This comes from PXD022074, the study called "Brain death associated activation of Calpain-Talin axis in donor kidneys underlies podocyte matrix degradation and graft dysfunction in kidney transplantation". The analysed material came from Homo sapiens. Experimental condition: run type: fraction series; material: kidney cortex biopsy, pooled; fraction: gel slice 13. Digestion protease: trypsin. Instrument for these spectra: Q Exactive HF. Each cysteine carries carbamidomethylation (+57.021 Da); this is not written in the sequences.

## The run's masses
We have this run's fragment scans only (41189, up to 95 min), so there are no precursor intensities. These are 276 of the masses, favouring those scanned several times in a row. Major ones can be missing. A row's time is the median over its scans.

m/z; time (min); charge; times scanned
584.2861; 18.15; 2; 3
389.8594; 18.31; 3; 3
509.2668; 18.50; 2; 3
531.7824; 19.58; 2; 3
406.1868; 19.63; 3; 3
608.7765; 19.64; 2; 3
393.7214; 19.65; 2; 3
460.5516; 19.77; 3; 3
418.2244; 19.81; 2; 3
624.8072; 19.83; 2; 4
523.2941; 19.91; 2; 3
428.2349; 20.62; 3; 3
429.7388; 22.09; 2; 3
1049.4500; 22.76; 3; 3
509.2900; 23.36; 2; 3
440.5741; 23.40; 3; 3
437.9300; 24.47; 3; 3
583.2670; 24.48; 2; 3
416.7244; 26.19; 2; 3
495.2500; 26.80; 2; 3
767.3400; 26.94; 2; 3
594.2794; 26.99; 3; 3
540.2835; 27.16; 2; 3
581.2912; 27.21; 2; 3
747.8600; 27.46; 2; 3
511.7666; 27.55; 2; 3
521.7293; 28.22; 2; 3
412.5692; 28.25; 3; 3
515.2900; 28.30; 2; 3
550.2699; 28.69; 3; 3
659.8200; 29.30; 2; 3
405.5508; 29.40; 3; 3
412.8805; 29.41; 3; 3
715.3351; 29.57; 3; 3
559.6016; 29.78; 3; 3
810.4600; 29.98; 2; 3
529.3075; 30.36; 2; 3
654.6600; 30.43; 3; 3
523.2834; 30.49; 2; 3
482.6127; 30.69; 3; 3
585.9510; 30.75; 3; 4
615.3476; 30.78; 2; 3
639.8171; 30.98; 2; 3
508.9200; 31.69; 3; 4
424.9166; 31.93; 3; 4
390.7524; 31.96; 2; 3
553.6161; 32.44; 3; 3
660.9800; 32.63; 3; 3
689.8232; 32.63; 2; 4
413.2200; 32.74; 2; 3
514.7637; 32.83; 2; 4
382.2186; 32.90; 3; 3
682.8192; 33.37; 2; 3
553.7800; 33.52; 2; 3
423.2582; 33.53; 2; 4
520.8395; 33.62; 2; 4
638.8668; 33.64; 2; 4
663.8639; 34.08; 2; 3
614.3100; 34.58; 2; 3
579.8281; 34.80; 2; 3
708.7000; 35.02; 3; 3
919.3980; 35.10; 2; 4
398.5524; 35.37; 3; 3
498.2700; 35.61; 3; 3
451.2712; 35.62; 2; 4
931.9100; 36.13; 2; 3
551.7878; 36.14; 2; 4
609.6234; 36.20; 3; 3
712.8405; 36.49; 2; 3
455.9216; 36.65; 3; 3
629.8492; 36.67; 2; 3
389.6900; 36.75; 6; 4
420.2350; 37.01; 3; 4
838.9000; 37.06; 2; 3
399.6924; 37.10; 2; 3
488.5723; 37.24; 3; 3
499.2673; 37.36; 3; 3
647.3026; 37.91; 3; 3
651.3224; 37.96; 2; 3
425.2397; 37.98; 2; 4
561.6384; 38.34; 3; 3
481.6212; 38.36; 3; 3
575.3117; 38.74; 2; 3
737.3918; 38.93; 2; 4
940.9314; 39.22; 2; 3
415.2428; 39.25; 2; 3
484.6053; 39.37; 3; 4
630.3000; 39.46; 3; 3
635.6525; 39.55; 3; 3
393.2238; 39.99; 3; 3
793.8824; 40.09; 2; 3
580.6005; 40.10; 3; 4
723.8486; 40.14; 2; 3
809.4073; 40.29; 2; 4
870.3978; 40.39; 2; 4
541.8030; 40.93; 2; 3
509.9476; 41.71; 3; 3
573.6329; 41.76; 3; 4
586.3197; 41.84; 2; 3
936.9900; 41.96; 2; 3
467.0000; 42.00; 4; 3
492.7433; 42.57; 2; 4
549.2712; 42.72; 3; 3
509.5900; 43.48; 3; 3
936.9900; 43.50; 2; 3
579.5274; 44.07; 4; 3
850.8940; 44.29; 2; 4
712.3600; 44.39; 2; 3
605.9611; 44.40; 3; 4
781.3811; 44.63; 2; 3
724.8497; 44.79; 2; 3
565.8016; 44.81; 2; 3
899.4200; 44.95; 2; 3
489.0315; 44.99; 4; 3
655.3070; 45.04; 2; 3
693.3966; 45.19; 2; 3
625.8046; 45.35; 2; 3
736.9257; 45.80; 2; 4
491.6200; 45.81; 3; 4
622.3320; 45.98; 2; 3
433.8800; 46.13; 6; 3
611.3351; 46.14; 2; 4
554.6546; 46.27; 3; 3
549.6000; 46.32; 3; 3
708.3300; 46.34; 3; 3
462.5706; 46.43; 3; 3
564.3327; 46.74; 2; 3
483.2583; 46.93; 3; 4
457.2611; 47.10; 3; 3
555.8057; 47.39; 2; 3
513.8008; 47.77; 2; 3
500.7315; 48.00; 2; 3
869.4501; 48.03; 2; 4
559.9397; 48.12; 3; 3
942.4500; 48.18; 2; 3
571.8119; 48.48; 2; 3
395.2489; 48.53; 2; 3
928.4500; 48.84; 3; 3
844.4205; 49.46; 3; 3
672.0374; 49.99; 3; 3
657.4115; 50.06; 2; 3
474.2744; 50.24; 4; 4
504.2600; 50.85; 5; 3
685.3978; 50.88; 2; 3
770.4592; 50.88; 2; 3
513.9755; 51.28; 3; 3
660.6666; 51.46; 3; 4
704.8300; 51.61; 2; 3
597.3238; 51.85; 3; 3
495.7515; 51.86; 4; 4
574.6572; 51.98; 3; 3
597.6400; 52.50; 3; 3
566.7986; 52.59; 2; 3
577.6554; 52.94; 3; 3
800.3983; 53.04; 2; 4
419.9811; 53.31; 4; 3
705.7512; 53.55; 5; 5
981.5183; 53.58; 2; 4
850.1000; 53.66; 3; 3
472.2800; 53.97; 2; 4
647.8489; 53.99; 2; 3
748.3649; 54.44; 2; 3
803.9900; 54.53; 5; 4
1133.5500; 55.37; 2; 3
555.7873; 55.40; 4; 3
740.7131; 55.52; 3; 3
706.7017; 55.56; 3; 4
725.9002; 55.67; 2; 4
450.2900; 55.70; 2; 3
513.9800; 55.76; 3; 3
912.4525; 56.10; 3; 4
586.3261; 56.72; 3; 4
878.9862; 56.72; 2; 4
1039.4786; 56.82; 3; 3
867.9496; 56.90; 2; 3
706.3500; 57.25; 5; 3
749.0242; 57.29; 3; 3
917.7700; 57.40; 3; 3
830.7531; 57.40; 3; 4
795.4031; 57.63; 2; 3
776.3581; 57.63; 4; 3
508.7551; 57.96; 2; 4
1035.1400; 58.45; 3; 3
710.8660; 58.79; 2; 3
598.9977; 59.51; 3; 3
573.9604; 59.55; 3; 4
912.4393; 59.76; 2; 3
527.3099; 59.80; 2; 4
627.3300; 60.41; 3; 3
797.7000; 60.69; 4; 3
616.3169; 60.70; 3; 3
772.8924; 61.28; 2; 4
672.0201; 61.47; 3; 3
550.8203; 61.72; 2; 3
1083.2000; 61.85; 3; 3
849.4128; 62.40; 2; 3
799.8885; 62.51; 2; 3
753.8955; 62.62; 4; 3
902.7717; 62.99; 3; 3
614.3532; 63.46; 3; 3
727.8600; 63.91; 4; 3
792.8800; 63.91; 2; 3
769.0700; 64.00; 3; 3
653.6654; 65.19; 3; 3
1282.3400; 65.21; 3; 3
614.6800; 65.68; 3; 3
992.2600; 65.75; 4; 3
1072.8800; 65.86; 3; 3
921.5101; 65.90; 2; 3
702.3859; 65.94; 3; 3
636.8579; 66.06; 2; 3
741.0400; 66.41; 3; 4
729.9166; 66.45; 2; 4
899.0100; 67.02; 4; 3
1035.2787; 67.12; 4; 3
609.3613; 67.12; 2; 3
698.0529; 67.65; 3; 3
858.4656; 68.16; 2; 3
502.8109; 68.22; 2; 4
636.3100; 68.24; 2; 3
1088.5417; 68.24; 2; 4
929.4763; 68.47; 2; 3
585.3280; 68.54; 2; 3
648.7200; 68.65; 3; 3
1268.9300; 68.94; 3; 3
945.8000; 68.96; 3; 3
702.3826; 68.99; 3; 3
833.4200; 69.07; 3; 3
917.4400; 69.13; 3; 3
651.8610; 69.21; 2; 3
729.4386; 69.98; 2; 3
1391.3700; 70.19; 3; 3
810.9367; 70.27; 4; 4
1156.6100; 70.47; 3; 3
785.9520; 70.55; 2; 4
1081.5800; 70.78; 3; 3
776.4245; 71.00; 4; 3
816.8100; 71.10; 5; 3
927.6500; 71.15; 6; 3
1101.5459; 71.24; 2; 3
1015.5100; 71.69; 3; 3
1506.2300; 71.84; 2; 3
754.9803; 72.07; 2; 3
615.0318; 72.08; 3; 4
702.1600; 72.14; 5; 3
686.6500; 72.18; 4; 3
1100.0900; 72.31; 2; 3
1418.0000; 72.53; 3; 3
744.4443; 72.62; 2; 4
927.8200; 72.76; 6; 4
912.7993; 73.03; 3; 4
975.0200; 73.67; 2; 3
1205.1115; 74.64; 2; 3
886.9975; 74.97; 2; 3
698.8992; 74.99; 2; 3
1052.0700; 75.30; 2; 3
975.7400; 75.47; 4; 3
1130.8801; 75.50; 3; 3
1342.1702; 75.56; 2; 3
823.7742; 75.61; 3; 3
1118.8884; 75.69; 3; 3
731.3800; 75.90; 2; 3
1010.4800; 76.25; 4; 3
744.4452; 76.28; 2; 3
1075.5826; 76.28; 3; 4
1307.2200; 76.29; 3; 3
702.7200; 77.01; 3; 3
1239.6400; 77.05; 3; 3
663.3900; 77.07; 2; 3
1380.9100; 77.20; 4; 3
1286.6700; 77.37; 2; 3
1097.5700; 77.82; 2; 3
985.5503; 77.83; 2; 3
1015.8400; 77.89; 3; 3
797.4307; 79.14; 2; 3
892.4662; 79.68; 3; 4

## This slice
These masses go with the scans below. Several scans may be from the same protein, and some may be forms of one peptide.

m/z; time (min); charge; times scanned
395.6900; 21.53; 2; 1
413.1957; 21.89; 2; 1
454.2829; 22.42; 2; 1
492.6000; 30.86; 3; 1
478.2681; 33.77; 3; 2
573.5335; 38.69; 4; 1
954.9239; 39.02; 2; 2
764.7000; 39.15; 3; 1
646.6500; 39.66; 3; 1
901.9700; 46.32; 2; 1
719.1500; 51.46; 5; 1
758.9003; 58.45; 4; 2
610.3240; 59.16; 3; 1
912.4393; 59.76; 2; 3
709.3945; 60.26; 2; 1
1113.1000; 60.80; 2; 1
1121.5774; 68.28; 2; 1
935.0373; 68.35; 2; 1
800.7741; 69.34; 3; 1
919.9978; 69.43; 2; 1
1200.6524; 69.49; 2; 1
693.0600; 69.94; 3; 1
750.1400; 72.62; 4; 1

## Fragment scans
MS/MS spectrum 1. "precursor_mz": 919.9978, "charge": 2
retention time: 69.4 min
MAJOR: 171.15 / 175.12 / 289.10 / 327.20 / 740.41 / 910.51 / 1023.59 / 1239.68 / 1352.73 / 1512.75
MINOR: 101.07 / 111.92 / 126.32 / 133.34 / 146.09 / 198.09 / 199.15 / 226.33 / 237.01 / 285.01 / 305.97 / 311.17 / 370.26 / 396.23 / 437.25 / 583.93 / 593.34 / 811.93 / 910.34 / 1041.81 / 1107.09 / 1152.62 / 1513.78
Proposed peptides:
- VVQCISELGIFGVYVR 99%
From: Glutathione synthetase (GSS, P48637)
Fragment assignments:
  175.12 y1
  437.25 y3
  593.34 y5
  740.41 y6
  910.51 y8
  1023.59 y9
  1152.62 y10
  1239.68 y11
  1352.73 y12
  199.15 b2
  327.20 b3
  811.93 y14-H2O^2
  171.15 a2
  289.10 internal-QC
  101.07 immonium Q

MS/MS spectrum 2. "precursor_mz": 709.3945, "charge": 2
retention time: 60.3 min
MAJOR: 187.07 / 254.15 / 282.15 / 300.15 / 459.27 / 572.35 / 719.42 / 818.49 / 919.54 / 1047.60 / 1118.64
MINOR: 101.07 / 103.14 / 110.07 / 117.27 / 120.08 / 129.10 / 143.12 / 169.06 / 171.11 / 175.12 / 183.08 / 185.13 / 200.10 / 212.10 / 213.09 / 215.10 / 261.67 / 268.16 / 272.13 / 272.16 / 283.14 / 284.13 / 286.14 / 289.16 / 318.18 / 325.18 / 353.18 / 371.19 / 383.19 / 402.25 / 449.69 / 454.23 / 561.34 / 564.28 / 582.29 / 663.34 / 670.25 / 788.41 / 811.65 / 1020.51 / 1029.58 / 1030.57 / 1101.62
Proposed peptides:
- EGIAQTVFLGLNR 99%
From: Glutathione synthetase (GSS, P48637)
Fragment assignments:
  175.12 y1
  289.16 y2
  402.25 y3
  459.27 y4
  572.35 y5
  719.42 y6
  818.49 y7
  919.54 y8
  1047.60 y9
  1118.64 y10
  187.07 b2
  300.15 b3
  371.19 b4
  272.13 y2-NH3
  1029.58 y9-H2O
  1030.57 y9-NH3
  1101.62 y10-NH3
  169.06 b2-H2O
  282.15 b3-H2O
  353.18 b4-H2O
  582.29 b6-H2O
  272.16 a3
  143.12 internal-GI-CO
  171.11 internal-GI
  185.13 internal-IA
  200.10 internal-AQ
  318.18 internal-FLG
  101.07 immonium Q
  120.08 immonium F

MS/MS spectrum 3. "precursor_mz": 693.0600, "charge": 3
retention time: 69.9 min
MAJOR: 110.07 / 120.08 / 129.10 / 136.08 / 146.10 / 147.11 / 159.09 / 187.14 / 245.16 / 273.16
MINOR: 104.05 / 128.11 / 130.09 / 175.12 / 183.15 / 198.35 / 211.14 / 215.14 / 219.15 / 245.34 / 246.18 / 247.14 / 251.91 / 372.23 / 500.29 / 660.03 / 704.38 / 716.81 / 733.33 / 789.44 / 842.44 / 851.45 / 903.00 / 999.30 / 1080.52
Proposed peptides:
- (+26)-VFVQKEILDKFTEEVVK 40%
From: 4-trimethylaminobutyraldehyde dehydrogenase (ALDH9A1, P49189), if the peptide is right
Fragment assignments:
  147.11 y1
  246.18 y2
  704.38 y6
  851.45 y7
  789.44 y13^2
  903.00 y15^2
  273.16 b2
  372.23 b3
  500.29 b4
  129.10 y1-H2O
  130.09 y1-NH3
  245.16 a2
  219.15 internal-FV-CO
  247.14 internal-FV
  120.08 immonium F

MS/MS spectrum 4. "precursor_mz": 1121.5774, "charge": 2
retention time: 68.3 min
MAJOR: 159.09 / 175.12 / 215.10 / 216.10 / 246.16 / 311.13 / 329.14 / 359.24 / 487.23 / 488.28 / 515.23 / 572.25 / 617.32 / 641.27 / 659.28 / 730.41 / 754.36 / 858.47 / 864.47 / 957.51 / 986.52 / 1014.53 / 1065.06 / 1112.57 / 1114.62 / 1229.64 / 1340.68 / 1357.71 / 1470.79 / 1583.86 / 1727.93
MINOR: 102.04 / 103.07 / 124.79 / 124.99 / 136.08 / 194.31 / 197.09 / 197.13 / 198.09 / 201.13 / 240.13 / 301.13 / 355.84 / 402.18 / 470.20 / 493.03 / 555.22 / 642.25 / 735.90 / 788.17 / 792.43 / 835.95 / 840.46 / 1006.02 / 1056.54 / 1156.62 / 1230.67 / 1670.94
Proposed peptides:
- (ac)-ATNWGSLLQDKQQLEELAR 99%
From: Glutathione synthetase (GSS, P48637)
Fragment assignments:
  175.12 y1
  246.16 y2
  359.24 y3
  488.28 y4
  617.32 y5
  730.41 y6
  858.47 y7
  986.52 y8
  1114.62 y9
  1229.64 y10
  1357.71 y11
  1470.79 y12
  735.90 y12^2
  1583.86 y13
  792.43 y13^2
  835.95 y14^2
  1727.93 y15
  864.47 y15^2
  957.51 y16^2
  1014.53 y17^2
  1065.06 y18^2
  215.10 b2
  329.14 b3
  515.23 b4
  572.25 b5
  659.28 b6
  840.46 y7-H2O
  1340.68 y11-NH3
  1006.02 y17-NH3^2
  1056.54 y18-NH3^2
  197.09 b2-H2O
  311.13 b3-H2O
  555.22 b5-NH3
  641.27 b6-H2O
  642.25 b6-NH3
  754.36 b7-H2O
  487.23 a4
  1112.57 prec-H2O^2
  198.09 internal-TN-H2O
  201.13 internal-SL
  216.10 internal-TN
  301.13 internal-NW
  402.18 internal-TNW
  159.09 immonium W

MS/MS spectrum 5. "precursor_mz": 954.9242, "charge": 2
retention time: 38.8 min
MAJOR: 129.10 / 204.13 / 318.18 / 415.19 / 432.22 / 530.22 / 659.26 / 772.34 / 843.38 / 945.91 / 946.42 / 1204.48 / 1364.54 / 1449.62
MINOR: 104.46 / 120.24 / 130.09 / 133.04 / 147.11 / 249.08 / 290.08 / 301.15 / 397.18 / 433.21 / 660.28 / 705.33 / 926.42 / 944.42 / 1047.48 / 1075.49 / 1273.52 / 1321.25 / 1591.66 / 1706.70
Proposed peptides:
- EREDEIATMECINNGK 98%
From: 4-trimethylaminobutyraldehyde dehydrogenase (ALDH9A1, P49189)
Fragment assignments:
  147.11 y1
  204.13 y2
  318.18 y3
  432.22 y4
  705.33 y6
  415.19 b3
  530.22 b4
  659.26 b5
  772.34 b6
  843.38 b7
  944.42 b8
  1075.49 b9
  1364.54 b11
  1591.66 b13
  129.10 y1-H2O
  130.09 y1-NH3
  301.15 y3-NH3
  397.18 b3-H2O
  926.42 b8-H2O
  1047.48 a9
  945.91 prec-H2O^2
  946.42 prec-NH3^2
  290.08 internal-EC
  133.04 immonium C(cam)

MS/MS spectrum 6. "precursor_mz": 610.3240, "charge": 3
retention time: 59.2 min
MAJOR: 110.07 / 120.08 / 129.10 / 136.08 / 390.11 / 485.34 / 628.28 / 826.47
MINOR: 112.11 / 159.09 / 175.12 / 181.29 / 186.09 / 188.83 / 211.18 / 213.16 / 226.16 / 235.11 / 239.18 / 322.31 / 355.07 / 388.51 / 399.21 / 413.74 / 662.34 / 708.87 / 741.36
Proposed peptides:
- (+26)-VLCGGDIYVPEDPKLK 40%
From: 4-trimethylaminobutyraldehyde dehydrogenase (ALDH9A1, P49189), if the peptide is right
Fragment assignments:
  485.34 y4
  826.47 y7
  413.74 y7^2
  239.18 b2
  399.21 b3
  628.28 b6
  741.36 b7
  129.10 y1-H2O
  211.18 a2
  226.16 internal-PK
  390.11 internal-CGGD
  136.08 immonium Y

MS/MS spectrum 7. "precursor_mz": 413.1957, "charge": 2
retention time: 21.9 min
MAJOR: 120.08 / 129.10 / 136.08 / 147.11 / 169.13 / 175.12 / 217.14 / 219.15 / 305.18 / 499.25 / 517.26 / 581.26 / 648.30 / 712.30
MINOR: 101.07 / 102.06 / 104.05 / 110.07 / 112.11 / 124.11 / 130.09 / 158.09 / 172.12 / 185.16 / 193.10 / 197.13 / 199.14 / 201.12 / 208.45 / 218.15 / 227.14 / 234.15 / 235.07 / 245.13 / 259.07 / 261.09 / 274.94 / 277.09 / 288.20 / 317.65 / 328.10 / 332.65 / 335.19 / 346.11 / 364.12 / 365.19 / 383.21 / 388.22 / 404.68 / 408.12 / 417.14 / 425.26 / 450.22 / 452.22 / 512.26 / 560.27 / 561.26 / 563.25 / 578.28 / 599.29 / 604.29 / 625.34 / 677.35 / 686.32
Proposed peptides:
- IMEM(ox)SAK 99%
From: 4-trimethylaminobutyraldehyde dehydrogenase (ALDH9A1, P49189)
Fragment assignments:
  147.11 y1
  218.15 y2
  305.18 y3
  452.22 y4
  581.26 y5
  712.30 y6
  245.13 b2
  129.10 y1-H2O
  130.09 y1-NH3
  201.12 y2-NH3
  388.22 y4-CH4SO
  517.26 y5-CH4SO
  563.25 y5-H2O
  648.30 y6-CH4SO
  217.14 a2
  404.68 prec-NH3^2
  346.11 internal-EM(ox)S-H2O
  364.12 internal-EM(ox)S
  408.12 internal-MEM(ox)
  102.06 immonium E
  104.05 immonium M

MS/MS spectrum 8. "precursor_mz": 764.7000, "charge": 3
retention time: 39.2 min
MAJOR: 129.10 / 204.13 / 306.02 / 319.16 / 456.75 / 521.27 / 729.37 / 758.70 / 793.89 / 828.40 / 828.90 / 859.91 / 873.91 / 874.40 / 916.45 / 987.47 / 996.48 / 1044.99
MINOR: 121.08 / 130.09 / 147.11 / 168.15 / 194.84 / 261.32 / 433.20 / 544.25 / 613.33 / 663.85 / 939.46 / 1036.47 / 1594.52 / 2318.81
Proposed peptides:
- IIREREDEIATMECINN(deam)GK 99%
From: 4-trimethylaminobutyraldehyde dehydrogenase (ALDH9A1, P49189)
Fragment assignments:
  147.11 y1
  204.13 y2
  319.16 y3
  433.20 y4
  456.75 b7^2
  521.27 b8^2
  613.33 b10^2
  663.85 b11^2
  729.37 b12^2
  793.89 b13^2
  873.91 b14^2
  987.47 b16^2
  1044.99 b17^2
  129.10 y1-H2O
  130.09 y1-NH3
  1036.47 b17-NH3^2
  758.70 prec-H2O^3

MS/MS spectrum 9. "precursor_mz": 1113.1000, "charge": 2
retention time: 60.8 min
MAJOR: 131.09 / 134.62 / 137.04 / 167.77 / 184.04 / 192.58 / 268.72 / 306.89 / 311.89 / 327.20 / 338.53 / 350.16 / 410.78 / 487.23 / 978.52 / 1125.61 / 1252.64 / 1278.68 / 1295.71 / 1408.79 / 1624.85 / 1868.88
Proposed peptides:
- VVQCISELGIFGVYVRQEK selected as M+1 90%
From: Glutathione synthetase (GSS, P48637)
Fragment assignments:
  978.52 y8
  1125.61 y9
  1295.71 y11
  1408.79 y12
  1624.85 y14
  327.20 b3
  487.23 b4
  1278.68 y11-NH3

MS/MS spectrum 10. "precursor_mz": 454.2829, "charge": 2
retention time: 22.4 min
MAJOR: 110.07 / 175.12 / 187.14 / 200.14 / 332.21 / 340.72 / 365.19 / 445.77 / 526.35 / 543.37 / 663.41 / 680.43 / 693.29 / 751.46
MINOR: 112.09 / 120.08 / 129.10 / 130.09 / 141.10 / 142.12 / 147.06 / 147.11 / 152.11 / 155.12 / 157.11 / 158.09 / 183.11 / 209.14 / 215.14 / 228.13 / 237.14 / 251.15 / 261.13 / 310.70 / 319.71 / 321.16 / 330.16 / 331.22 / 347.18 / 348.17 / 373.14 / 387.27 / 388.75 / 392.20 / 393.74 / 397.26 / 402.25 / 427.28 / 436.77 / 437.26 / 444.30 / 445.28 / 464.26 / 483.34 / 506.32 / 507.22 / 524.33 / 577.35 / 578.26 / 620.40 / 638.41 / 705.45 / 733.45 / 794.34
Proposed peptides:
- NIHVIRR 99%
From: Glutathione synthetase (GSS, P48637)
Fragment assignments:
  175.12 y1
  331.22 y2
  444.30 y3
  543.37 y4
  680.43 y5
  340.72 y5^2
  397.26 y6^2
  228.13 b2
  365.19 b3
  464.26 b4
  577.35 b5
  733.45 b6
  157.11 y1-H2O
  158.09 y1-NH3
  427.28 y3-NH3
  526.35 y4-NH3
  663.41 y5-NH3
  332.21 y5-NH3^2
  388.75 y6-NH3^2
  347.18 b3-H2O
  348.17 b3-NH3
  200.14 a2
  705.45 a6
  445.28 prec-H2O^2
  445.77 prec-NH3^2
  209.14 internal-HV-CO
  237.14 internal-HV
  251.15 internal-IH
  506.32 internal-HVIR
  110.07 immonium H
  112.09 immonium R-NH3

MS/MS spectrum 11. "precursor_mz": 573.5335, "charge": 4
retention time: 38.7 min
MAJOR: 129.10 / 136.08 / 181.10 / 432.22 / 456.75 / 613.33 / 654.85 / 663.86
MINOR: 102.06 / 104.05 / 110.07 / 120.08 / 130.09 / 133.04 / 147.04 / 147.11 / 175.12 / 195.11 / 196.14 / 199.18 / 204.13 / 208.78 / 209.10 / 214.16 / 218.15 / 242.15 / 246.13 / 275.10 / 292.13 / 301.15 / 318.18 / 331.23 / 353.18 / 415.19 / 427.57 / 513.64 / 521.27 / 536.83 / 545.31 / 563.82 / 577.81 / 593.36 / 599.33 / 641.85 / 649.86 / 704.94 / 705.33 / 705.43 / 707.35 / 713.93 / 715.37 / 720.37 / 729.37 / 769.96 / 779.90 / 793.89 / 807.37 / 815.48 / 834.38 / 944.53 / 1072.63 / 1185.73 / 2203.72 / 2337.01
Against scan 8, the neutral mass is about 0.97 Da lighter. Shared peaks include that scan's b7^2, b8^2, b10^2, b11^2, b12^2, b13^2, y1 and y2. Moved by the same mass: that scan's y4 to 432.22.
Proposed peptides:
- IIREREDEIATMECINNGK 99%
From: 4-trimethylaminobutyraldehyde dehydrogenase (ALDH9A1, P49189)
Fragment assignments:
  147.11 y1
  204.13 y2
  318.18 y3
  432.22 y4
  545.31 y5
  705.33 y6
  834.38 y7
  456.75 b7^2
  521.27 b8^2
  577.81 b9^2
  613.33 b10^2
  663.86 b11^2
  729.37 b12^2
  793.89 b13^2
  129.10 y1-H2O
  130.09 y1-NH3
  301.15 y3-NH3
  415.19 y4-NH3
  654.85 b11-H2O^2
  720.37 b12-H2O^2
  199.18 a2
  102.06 immonium E
  104.05 immonium M
  133.04 immonium C(cam)

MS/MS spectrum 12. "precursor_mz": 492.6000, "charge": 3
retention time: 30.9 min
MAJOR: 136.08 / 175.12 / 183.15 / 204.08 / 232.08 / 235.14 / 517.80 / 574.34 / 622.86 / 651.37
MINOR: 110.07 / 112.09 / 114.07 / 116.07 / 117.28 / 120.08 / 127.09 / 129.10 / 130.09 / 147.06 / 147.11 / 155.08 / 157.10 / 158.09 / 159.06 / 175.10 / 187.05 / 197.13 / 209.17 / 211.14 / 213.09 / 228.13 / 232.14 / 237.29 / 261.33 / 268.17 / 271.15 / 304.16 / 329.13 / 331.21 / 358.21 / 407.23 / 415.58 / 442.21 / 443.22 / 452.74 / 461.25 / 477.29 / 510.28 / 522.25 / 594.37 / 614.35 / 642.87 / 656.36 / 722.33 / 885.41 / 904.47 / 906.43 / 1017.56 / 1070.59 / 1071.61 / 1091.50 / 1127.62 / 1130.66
Proposed peptides:
- (carb)-MGPLINRPHLER 85%
From: 4-trimethylaminobutyraldehyde dehydrogenase (ALDH9A1, P49189)
Fragment assignments:
  175.12 y1
  304.16 y2
  461.25 y7^2
  517.80 y8^2
  574.34 y9^2
  622.86 y10^2
  415.58 y10^3
  651.37 y11^2
  232.08 b2
  329.13 b3
  442.21 b4
  158.09 y1-NH3
  1017.56 y8-NH3
  1130.66 y9-NH3
  614.35 y10-NH3^2
  642.87 y11-NH3^2
  904.47 b8-H2O
  452.74 b8-H2O^2
  147.06 a1
  204.08 a2
  127.09 internal-GP-CO
  155.08 internal-GP
  183.15 internal-PL-CO
  211.14 internal-PL
  228.13 internal-IN
  268.17 internal-GPL
  594.37 internal-PLINR
  110.07 immonium H
  112.09 immonium R-NH3

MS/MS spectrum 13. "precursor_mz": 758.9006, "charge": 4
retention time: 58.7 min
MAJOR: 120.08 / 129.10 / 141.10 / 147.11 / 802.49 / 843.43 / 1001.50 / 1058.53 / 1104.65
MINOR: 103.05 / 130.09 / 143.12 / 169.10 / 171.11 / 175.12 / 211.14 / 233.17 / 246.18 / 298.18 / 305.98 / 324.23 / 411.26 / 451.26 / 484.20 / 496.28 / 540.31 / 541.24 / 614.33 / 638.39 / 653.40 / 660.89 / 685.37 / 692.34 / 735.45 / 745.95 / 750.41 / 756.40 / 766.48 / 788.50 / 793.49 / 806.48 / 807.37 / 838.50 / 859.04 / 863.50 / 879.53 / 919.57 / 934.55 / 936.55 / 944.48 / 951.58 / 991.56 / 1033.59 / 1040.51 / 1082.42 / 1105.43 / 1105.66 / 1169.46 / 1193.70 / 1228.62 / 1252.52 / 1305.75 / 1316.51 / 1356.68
Proposed peptides:
- GIKPVTLELGGKSPLIIFSDCDM(ox)NNAVK 99%
From: 4-trimethylaminobutyraldehyde dehydrogenase (ALDH9A1, P49189)
Fragment assignments:
  147.11 y1
  246.18 y2
  692.34 y6
  807.37 y7
  484.20 y8^2
  1082.42 y9
  1169.46 y10
  1316.51 y11
  171.11 b2
  838.50 b8
  951.58 b9
  1193.70 b12
  745.95 b15^2
  802.49 b16^2
  859.04 b17^2
  1033.59 b20^2
  129.10 y1-H2O
  130.09 y1-NH3
  1252.52 y11-CH4SO
  141.10 b3-H2O^2
  934.55 b9-NH3
  793.49 b16-H2O^2
  143.12 a2
  298.18 internal-PVT
  324.23 internal-PLI
  411.26 internal-PVTL
  120.08 immonium F

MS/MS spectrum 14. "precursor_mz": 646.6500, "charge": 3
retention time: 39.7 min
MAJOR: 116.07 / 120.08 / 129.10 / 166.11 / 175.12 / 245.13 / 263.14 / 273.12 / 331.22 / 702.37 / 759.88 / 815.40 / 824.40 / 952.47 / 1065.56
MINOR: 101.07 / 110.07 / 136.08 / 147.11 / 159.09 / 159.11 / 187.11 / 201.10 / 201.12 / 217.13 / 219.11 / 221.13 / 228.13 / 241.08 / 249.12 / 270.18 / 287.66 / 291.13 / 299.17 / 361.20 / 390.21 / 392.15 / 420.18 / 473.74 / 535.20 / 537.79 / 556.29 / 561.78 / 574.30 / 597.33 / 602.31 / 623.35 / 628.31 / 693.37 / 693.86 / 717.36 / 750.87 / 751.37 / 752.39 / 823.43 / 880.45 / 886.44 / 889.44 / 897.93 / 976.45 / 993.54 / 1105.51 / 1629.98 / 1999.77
Proposed peptides:
- (ac)-TFEDISEKGSLDQDRR 85%
From: Glutathione synthetase (GSS, P48637)
Fragment assignments:
  175.12 y1
  331.22 y2
  166.11 y2^2
  574.30 y4
  287.66 y4^2
  889.44 y7
  473.74 y8^2
  537.79 y9^2
  602.31 y10^2
  702.37 y12^2
  759.88 y13^2
  824.40 y14^2
  897.93 y15^2
  291.13 b2
  420.18 b3
  535.20 b4
  556.29 y4-H2O
  693.37 y12-H2O^2
  693.86 y12-NH3^2
  750.87 y13-H2O^2
  751.37 y13-NH3^2
  815.40 y14-H2O^2
  273.12 b2-H2O
  116.07 a1
  263.14 a2
  201.12 internal-IS
  392.15 internal-FED
  101.07 immonium Q
  120.08 immonium F

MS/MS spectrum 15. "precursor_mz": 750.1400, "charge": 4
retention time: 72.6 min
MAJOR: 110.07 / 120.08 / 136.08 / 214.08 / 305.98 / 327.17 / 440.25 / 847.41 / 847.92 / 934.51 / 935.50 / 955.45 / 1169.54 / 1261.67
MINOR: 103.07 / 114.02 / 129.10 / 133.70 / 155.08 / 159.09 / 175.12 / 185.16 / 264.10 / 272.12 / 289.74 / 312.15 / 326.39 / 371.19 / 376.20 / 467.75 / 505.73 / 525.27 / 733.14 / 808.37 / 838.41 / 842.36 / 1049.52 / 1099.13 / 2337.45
Proposed peptides:
- DFVDHIDLVDPVDGVVLVDPEYLKER selected as M+1 90%
From: Beta-arrestin-1 (ARRB1, P49407)
Fragment assignments:
  175.12 y1
  934.51 y7
  467.75 y7^2
  1049.52 y8
  525.27 y8^2
  1261.67 y10
  842.36 b7
  955.45 b8
  1169.54 b10
  272.12 internal-VDG
  312.15 internal-VDP
  371.19 internal-VDGV
  110.07 immonium H
  120.08 immonium F
  136.08 immonium Y

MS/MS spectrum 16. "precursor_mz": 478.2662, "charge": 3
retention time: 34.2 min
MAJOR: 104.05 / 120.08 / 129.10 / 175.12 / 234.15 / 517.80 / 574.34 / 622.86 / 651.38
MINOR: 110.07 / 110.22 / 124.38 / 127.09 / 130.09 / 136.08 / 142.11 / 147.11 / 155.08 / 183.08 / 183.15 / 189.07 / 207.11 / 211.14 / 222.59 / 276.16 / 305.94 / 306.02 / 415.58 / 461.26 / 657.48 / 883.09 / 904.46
Against scan 12, the neutral mass is about 43.00 Da lighter. The peaks in common include that scan's y1, y7^2, y8^2, y9^2, y10^2, y10^3 and y11^2. Shifted by that mass: that scan's b2 to 189.07.
Proposed peptides:
- MGPLINRPHLER 99%
From: 4-trimethylaminobutyraldehyde dehydrogenase (ALDH9A1, P49189)
Fragment assignments:
  175.12 y1
  461.26 y7^2
  517.80 y8^2
  574.34 y9^2
  622.86 y10^2
  415.58 y10^3
  651.38 y11^2
  189.07 b2
  127.09 internal-GP-CO
  155.08 internal-GP
  183.15 internal-PL-CO
  211.14 internal-PL
  104.05 immonium M
  110.07 immonium H

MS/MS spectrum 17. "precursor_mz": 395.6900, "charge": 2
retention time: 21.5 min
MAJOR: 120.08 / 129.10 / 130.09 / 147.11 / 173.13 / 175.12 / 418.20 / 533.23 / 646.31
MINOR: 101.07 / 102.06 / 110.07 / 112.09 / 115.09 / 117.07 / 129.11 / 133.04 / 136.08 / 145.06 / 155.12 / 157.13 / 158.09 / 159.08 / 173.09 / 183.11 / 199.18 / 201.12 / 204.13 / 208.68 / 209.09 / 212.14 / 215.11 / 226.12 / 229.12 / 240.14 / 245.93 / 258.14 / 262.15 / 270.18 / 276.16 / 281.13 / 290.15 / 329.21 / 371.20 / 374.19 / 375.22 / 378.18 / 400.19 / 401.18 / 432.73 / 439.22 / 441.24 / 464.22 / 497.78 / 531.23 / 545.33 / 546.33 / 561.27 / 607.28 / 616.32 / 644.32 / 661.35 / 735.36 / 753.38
Proposed peptides:
- GSLDQDR 99%
From: Glutathione synthetase (GSS, P48637)
Fragment assignments:
  175.12 y1
  290.15 y2
  418.20 y3
  533.23 y4
  646.31 y5
  145.06 b2
  258.14 b3
  158.09 y1-NH3
  400.19 y3-H2O
  401.18 y3-NH3
  240.14 b3-H2O
  117.07 a2
  101.07 immonium Q
  112.09 immonium R-NH3
  129.11 immonium R

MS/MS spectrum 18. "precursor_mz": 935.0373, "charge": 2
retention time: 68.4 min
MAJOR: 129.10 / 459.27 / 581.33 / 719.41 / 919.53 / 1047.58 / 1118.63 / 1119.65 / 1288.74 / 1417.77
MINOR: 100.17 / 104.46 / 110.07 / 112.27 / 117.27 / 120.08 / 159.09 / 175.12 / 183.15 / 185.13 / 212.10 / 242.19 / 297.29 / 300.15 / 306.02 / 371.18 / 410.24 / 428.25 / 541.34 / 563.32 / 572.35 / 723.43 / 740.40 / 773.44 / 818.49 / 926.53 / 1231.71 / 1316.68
Relative to scan 2, the neutral mass is about 451.29 Da heavier. The peaks in common include that scan's y1, y4, y5, y6, y7, y8, y9 and y10.
Proposed peptides:
- (pyro)-QVLKEGIAQTVFLGLNR 99%
From: Glutathione synthetase (GSS, P48637)
Fragment assignments:
  175.12 y1
  459.27 y4
  572.35 y5
  719.41 y6
  818.49 y7
  919.53 y8
  1047.58 y9
  1118.63 y10
  1231.71 y11
  1288.74 y12
  1417.77 y13
  773.44 y14^2
  581.33 b5
  563.32 b5-H2O
  185.13 internal-IA
  242.19 internal-LK
  300.15 internal-EGI
  428.25 internal-LKEG
  120.08 immonium F

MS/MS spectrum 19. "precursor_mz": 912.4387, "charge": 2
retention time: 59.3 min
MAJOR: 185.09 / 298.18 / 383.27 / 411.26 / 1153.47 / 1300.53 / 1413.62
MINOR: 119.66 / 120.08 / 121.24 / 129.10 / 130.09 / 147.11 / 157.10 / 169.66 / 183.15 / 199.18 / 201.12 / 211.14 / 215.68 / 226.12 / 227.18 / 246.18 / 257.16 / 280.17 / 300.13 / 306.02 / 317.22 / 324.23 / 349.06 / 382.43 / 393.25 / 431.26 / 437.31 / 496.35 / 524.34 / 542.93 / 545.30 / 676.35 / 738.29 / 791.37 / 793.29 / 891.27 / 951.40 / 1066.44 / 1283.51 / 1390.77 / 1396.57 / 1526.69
Proposed peptides:
- SPLIIFSDCDMNNAVK 99%
From: 4-trimethylaminobutyraldehyde dehydrogenase (ALDH9A1, P49189)
Fragment assignments:
  147.11 y1
  246.18 y2
  317.22 y3
  431.26 y4
  545.30 y5
  676.35 y6
  791.37 y7
  951.40 y8
  1066.44 y9
  1153.47 y10
  1300.53 y11
  1413.62 y12
  1526.69 y13
  185.09 b2
  298.18 b3
  411.26 b4
  524.34 b5
  129.10 y1-H2O
  130.09 y1-NH3
  1283.51 y11-NH3
  1396.57 y12-NH3
  280.17 b3-H2O
  393.25 b4-H2O
  157.10 a2
  383.27 a4
  496.35 a5
  183.15 internal-PL-CO
  199.18 internal-LI-CO
  211.14 internal-PL
  227.18 internal-LI
  324.23 internal-PLI
  437.31 internal-PLII
  120.08 immonium F

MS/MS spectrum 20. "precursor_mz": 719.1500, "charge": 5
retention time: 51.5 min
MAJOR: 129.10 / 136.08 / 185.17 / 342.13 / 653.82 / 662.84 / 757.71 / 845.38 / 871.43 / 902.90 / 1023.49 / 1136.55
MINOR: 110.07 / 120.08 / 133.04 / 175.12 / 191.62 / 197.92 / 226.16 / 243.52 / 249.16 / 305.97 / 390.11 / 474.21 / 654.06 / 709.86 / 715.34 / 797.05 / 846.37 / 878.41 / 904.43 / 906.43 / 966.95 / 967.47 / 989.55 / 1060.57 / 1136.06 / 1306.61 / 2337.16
Proposed peptides:
- VLCGGDIYVPEDPKLKDGYYMRPCVLTNCR selected as M+3 90%
From: 4-trimethylaminobutyraldehyde dehydrogenase (ALDH9A1, P49189)
Fragment assignments:
  175.12 y1
  1306.61 y10
  653.82 y10^2
  845.38 y13^2
  902.90 y14^2
  966.95 y15^2
  1023.49 y16^2
  1136.06 y18^2
  757.71 y18^3
  871.43 y21^3
  904.43 y22^3
  715.34 b7
  878.41 b8
  185.17 a2
  226.16 internal-PK
  342.13 internal-PED
  390.11 internal-CGGD
  133.04 immonium C(cam)
  136.08 immonium Y
  1136.55 y18^2 isotope

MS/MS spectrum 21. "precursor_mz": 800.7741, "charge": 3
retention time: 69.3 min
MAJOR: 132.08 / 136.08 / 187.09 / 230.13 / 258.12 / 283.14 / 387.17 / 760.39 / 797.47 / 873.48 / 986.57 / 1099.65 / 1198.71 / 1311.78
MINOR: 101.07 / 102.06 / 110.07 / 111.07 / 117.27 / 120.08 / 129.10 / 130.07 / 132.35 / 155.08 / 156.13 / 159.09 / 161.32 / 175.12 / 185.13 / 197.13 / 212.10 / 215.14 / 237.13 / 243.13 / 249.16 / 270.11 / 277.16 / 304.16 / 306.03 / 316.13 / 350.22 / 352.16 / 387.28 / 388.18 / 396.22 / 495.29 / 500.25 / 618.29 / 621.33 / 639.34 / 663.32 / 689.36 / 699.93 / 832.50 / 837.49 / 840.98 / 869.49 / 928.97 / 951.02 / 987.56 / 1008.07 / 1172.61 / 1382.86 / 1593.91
Proposed peptides:
- AWELYGSPNALVLLIAQEKER 90%
From: Glutathione synthetase (GSS, P48637)
Fragment assignments:
  175.12 y1
  304.16 y2
  689.36 y5
  760.39 y6
  873.48 y7
  986.57 y8
  1099.65 y9
  1198.71 y10
  1311.78 y11
  1382.86 y12
  1593.91 y14
  797.47 y14^2
  840.98 y15^2
  869.49 y16^2
  951.02 y17^2
  258.12 b2
  387.17 b3
  500.25 b4
  663.32 b5
  230.13 a2
  185.13 internal-AL
  212.10 internal-PN
  215.14 internal-EL-CO
  243.13 internal-EL
  249.16 internal-LY-CO
  277.16 internal-LY
  283.14 internal-PNA
  316.13 internal-WE
  396.22 internal-PNAL
  495.29 internal-PNALV
  101.07 immonium Q
  102.06 immonium E
  136.08 immonium Y
  159.09 immonium W

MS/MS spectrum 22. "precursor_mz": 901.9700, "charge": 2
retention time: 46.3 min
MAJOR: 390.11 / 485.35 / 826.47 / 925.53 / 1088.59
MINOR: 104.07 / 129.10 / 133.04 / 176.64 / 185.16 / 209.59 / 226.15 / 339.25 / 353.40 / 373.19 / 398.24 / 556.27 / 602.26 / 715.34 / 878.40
Proposed peptides:
- VLCGGDIYVPEDPKLK 90%
From: 4-trimethylaminobutyraldehyde dehydrogenase (ALDH9A1, P49189)
Fragment assignments:
  485.35 y4
  826.47 y7
  925.53 y8
  1088.59 y9
  373.19 b3
  602.26 b6
  715.34 b7
  878.40 b8
  129.10 y1-H2O
  185.16 a2
  226.15 internal-PK
  390.11 internal-CGGD
  133.04 immonium C(cam)

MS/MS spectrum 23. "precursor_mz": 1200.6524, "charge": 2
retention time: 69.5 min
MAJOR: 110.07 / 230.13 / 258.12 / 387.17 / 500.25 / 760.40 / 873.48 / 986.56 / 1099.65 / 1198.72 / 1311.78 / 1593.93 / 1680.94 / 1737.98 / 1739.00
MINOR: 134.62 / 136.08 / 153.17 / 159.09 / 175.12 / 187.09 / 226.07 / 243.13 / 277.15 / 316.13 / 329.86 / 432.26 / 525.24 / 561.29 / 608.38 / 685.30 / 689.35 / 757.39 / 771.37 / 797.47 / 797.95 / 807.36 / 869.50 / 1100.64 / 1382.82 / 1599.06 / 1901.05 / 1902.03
The same neutral mass as scan 21, at another charge and at about the same time. The peaks in common include scan 21's y7, y8, y9, y10, y11, y14, y14^2 and y16^2.
Proposed peptides:
- AWELYGSPNALVLLIAQEKER 99%
From: Glutathione synthetase (GSS, P48637)
Fragment assignments:
  175.12 y1
  432.26 y3
  561.29 y4
  689.35 y5
  760.40 y6
  873.48 y7
  986.56 y8
  1099.65 y9
  1198.72 y10
  1311.78 y11
  1382.82 y12
  1593.93 y14
  797.47 y14^2
  1680.94 y15
  1737.98 y16
  869.50 y16^2
  1901.05 y17
  258.12 b2
  387.17 b3
  500.25 b4
  807.36 b7
  230.13 a2
  243.13 internal-EL
  277.15 internal-LY
  316.13 internal-WE
  608.38 internal-PNALVL
  136.08 immonium Y
  159.09 immonium W

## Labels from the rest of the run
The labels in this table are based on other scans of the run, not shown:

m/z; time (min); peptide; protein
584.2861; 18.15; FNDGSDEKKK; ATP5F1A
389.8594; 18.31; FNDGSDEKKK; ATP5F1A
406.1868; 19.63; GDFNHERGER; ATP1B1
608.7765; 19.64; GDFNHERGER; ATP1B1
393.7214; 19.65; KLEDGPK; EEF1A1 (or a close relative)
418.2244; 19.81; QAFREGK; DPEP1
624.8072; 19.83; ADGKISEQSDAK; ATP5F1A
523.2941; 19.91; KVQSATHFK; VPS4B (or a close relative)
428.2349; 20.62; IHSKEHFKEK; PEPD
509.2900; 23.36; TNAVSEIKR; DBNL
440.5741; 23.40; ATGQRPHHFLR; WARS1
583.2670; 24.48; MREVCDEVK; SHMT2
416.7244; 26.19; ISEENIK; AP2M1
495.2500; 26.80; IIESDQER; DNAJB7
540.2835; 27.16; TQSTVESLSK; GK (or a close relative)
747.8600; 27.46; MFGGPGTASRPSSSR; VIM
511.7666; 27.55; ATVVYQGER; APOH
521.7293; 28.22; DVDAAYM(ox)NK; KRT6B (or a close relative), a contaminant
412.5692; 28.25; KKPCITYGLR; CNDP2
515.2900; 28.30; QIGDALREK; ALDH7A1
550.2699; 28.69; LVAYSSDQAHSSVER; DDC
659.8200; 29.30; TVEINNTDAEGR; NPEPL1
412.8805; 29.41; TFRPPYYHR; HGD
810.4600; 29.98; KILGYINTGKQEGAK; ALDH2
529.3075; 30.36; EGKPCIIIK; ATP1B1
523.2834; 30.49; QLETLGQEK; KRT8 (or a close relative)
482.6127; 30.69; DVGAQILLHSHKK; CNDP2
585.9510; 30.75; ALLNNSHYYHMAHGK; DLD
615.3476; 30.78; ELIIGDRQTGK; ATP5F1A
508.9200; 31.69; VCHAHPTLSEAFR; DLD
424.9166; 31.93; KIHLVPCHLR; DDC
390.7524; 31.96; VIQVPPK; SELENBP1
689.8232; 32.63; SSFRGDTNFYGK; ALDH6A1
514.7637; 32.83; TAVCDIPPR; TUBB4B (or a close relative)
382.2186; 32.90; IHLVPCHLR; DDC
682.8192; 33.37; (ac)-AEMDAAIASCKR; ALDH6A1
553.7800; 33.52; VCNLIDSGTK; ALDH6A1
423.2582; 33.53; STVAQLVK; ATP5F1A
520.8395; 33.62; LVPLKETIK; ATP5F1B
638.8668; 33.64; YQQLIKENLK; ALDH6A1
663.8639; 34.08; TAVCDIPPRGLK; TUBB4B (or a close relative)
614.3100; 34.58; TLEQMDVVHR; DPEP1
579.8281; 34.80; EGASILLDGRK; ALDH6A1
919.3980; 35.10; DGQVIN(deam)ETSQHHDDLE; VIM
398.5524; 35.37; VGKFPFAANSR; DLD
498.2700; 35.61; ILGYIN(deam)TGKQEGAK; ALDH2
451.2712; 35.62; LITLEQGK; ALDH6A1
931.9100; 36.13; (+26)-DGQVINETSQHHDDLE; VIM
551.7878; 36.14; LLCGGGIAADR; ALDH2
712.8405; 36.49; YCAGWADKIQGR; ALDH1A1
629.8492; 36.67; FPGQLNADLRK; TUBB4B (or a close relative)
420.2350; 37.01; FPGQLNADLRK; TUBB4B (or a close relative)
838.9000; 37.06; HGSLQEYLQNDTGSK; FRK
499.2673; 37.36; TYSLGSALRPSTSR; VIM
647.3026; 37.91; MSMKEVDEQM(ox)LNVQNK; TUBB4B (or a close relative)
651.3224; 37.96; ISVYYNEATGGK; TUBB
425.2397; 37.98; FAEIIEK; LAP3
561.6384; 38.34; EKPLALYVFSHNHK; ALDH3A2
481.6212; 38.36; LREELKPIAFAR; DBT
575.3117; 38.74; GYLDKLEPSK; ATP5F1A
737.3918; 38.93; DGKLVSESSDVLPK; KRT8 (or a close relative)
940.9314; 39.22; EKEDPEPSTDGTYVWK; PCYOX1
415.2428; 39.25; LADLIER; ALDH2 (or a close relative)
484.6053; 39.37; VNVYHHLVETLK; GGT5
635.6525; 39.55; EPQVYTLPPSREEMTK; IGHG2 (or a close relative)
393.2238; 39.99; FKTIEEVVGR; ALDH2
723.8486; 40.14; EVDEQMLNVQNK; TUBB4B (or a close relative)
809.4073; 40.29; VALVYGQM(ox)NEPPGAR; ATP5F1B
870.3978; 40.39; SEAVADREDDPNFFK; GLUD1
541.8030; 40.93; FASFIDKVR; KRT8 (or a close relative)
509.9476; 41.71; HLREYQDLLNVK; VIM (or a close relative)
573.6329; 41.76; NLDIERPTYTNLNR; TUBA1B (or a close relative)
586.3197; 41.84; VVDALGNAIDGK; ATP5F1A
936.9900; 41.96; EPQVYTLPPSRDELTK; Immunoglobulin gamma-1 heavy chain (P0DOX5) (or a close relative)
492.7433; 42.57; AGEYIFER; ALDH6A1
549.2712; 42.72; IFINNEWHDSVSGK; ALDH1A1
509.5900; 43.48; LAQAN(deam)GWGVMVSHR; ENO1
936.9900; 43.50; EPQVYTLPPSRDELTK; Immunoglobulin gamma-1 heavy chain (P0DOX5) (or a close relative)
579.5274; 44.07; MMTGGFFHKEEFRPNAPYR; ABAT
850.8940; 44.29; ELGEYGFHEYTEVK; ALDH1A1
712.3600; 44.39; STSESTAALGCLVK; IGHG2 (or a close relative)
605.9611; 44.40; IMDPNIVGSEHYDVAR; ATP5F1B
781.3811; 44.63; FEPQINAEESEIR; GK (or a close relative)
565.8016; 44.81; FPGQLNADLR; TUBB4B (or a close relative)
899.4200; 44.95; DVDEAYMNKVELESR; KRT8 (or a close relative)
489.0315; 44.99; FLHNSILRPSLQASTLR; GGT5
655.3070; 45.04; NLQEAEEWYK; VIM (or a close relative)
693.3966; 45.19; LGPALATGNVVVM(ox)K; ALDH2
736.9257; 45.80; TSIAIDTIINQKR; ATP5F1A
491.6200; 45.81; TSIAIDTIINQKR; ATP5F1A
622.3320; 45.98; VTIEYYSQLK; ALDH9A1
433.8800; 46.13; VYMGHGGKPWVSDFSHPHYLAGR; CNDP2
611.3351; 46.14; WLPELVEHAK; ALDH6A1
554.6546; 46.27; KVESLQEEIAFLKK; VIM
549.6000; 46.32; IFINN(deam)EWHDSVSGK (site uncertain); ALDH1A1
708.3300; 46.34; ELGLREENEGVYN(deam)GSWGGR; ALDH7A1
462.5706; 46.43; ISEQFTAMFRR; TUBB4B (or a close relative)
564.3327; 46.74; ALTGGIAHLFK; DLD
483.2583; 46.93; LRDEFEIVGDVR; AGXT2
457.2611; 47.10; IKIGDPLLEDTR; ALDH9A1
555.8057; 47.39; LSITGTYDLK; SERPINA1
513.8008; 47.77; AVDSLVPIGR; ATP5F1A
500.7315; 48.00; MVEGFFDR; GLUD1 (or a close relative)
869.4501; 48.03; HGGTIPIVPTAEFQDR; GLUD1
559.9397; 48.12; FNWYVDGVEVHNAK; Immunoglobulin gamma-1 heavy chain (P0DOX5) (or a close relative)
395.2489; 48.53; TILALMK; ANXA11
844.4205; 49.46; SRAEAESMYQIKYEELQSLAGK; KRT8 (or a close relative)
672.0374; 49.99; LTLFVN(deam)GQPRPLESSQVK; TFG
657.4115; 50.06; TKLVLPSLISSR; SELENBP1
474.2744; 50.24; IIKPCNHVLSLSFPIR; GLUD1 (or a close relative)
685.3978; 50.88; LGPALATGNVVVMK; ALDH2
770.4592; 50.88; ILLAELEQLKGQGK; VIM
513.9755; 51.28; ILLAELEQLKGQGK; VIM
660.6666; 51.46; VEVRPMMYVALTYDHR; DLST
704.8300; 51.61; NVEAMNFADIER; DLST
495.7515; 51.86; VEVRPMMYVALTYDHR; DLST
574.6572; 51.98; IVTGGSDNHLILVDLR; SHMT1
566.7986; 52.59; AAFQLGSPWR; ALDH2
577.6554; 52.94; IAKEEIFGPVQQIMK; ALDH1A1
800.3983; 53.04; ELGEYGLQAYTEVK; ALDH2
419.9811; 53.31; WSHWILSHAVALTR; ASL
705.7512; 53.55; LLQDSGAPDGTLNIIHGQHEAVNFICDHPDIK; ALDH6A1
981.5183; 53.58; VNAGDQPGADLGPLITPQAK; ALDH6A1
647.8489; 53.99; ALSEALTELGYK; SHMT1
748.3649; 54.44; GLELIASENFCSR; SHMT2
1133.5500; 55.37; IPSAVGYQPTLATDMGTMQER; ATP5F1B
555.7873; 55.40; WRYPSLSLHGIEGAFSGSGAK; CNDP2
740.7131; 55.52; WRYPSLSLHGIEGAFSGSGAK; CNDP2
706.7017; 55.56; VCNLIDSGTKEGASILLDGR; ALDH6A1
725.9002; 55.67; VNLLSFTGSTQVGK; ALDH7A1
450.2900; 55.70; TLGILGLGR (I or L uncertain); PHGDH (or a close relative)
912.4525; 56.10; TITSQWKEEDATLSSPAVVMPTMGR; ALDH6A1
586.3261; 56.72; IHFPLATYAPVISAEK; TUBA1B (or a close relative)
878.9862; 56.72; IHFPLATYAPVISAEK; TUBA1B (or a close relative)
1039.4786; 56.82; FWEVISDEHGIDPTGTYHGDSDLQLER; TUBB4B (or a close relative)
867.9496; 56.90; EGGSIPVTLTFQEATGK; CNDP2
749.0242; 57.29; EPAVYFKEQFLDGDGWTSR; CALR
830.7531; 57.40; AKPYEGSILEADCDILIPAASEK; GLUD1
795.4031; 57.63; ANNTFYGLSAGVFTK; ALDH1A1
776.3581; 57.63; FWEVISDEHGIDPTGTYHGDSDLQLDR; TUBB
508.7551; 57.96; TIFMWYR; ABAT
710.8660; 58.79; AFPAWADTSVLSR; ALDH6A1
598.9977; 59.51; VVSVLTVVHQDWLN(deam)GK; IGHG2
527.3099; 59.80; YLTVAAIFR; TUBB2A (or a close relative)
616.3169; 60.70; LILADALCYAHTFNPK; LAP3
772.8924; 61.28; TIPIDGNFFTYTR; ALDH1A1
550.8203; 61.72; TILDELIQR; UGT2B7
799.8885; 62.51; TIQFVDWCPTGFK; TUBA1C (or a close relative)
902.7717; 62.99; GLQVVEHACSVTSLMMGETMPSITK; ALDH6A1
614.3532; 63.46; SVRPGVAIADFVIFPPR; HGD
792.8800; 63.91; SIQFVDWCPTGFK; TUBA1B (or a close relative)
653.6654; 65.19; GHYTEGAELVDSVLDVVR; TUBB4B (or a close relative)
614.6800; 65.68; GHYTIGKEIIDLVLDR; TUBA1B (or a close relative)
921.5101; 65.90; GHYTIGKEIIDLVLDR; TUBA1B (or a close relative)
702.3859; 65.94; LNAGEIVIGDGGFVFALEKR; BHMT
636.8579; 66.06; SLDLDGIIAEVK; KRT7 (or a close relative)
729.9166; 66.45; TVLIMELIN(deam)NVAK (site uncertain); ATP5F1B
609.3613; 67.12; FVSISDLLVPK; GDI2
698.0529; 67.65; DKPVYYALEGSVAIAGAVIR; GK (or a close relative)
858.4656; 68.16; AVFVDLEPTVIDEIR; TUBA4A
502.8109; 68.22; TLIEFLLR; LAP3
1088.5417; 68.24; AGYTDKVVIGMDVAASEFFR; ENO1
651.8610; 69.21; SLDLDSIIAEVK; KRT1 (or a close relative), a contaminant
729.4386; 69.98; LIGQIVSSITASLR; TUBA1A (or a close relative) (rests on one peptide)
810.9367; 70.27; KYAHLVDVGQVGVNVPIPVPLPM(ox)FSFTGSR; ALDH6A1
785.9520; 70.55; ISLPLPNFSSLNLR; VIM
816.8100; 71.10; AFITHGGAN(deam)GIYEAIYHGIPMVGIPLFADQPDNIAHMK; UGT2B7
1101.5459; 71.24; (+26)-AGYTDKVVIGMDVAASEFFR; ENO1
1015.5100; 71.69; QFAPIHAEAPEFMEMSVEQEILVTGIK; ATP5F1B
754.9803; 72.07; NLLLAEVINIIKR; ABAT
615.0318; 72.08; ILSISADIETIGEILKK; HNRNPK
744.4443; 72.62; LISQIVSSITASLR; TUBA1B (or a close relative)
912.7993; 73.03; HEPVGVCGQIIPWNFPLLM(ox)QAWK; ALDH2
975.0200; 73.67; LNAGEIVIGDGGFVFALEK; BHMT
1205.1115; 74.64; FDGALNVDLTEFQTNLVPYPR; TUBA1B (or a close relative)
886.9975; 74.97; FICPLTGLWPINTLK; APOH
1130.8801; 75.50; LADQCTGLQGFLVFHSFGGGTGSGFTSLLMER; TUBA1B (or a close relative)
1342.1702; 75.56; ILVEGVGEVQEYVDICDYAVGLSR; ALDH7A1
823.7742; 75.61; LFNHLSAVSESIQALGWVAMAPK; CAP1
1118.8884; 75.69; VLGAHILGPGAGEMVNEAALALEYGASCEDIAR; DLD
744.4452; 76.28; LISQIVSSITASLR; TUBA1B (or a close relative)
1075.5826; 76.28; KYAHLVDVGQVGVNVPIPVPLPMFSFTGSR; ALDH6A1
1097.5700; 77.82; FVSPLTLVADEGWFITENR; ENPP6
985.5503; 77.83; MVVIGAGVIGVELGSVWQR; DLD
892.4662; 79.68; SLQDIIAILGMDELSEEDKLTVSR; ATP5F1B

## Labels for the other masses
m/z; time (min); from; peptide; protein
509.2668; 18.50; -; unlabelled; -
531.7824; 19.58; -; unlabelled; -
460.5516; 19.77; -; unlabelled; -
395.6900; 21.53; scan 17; GSLDQDR; GSS
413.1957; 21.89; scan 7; IMEM(ox)SAK; ALDH9A1
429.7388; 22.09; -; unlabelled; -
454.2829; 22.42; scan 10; NIHVIRR; GSS
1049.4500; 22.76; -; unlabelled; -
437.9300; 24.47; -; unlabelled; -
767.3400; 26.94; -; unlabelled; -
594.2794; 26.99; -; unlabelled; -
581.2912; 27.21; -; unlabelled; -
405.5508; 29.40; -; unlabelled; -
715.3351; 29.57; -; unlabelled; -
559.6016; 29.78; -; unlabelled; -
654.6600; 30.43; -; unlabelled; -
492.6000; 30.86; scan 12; (carb)-MGPLINRPHLER; ALDH9A1
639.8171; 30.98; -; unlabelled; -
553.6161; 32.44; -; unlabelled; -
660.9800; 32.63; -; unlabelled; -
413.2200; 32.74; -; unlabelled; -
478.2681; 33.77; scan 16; MGPLINRPHLER; ALDH9A1
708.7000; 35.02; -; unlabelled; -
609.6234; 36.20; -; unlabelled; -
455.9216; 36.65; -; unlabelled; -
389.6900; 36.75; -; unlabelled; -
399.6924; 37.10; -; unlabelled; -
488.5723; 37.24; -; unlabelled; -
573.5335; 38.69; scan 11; IIREREDEIATMECINNGK; ALDH9A1
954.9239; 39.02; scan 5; EREDEIATMECINNGK; ALDH9A1
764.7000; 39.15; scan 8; IIREREDEIATMECINN(deam)GK; ALDH9A1
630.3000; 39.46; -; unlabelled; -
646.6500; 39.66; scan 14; (ac)-TFEDISEKGSLDQDRR; GSS
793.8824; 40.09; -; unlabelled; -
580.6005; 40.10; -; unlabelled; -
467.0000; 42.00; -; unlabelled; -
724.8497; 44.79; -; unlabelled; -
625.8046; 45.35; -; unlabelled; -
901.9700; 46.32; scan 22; VLCGGDIYVPEDPKLK; ALDH9A1
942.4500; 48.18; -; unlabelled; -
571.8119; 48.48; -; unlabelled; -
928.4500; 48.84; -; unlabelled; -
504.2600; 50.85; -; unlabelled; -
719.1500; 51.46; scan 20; VLCGGDIYVPEDPKLKDGYYMRPCVLTNCR selected as M+3; ALDH9A1
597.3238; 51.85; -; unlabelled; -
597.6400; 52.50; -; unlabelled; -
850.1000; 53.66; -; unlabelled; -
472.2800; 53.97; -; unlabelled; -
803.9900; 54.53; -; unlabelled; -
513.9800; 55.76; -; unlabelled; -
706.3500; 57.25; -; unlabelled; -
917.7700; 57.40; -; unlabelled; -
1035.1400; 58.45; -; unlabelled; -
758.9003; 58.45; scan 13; GIKPVTLELGGKSPLIIFSDCDM(ox)NNAVK; ALDH9A1
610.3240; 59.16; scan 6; (+26)-VLCGGDIYVPEDPKLK (only a guess); ALDH9A1, if the peptide is right
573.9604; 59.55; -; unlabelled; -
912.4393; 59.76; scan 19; SPLIIFSDCDMNNAVK; ALDH9A1
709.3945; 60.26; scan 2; EGIAQTVFLGLNR; GSS
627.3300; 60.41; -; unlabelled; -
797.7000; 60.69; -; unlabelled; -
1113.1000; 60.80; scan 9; VVQCISELGIFGVYVRQEK selected as M+1; GSS
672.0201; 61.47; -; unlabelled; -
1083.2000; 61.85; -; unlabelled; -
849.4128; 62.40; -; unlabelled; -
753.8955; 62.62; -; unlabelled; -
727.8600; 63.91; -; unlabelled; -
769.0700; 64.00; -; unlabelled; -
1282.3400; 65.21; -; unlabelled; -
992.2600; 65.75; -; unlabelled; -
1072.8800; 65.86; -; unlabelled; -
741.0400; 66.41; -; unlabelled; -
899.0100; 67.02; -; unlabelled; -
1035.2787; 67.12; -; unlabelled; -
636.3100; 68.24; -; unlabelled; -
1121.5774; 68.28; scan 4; (ac)-ATNWGSLLQDKQQLEELAR; GSS
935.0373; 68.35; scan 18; (pyro)-QVLKEGIAQTVFLGLNR; GSS
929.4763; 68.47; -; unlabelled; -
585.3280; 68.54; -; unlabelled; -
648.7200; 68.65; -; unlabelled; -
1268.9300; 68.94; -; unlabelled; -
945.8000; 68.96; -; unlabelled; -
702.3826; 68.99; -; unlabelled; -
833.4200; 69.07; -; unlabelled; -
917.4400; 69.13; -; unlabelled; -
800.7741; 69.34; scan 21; AWELYGSPNALVLLIAQEKER; GSS
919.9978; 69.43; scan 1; VVQCISELGIFGVYVR; GSS
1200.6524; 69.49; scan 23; AWELYGSPNALVLLIAQEKER; GSS
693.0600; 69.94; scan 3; (+26)-VFVQKEILDKFTEEVVK (only a guess); ALDH9A1, if the peptide is right
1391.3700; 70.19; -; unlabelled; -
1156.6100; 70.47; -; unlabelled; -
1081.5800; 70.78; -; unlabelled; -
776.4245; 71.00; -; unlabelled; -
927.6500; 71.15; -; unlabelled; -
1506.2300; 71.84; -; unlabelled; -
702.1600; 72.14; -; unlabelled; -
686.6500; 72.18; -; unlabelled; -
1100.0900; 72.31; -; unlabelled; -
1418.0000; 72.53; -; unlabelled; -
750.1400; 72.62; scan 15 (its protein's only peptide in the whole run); DFVDHIDLVDPVDGVVLVDPEYLKER selected as M+1; ARRB1 (rests on one peptide)
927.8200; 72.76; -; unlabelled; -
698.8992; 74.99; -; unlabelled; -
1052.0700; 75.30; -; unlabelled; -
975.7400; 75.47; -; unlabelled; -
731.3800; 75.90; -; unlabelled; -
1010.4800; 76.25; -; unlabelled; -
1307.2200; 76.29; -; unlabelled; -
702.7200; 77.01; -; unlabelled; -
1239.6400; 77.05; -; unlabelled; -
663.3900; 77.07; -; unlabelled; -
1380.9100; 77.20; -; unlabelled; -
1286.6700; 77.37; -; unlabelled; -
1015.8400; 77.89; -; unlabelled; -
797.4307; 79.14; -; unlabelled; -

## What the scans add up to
- Scans 1, 2, 4, 9, 10, 14, 17, 18, 21 and 23: 9 peptides of Glutathione synthetase (GSS, P48637). These scans cover residues 2-20, 109-125, 195-215, 231-253 and 419-437 of its 474 residues.
- Scans 5, 7, 8, 11, 12, 13, 16, 19, 20 and 22: 8 peptides of 4-trimethylaminobutyraldehyde dehydrogenase (ALDH9A1, P49189). These scans cover residues 83-101, 240-274, 327-338 and 353-382 of its 494 residues. Scans 3 and 6 may belong here too.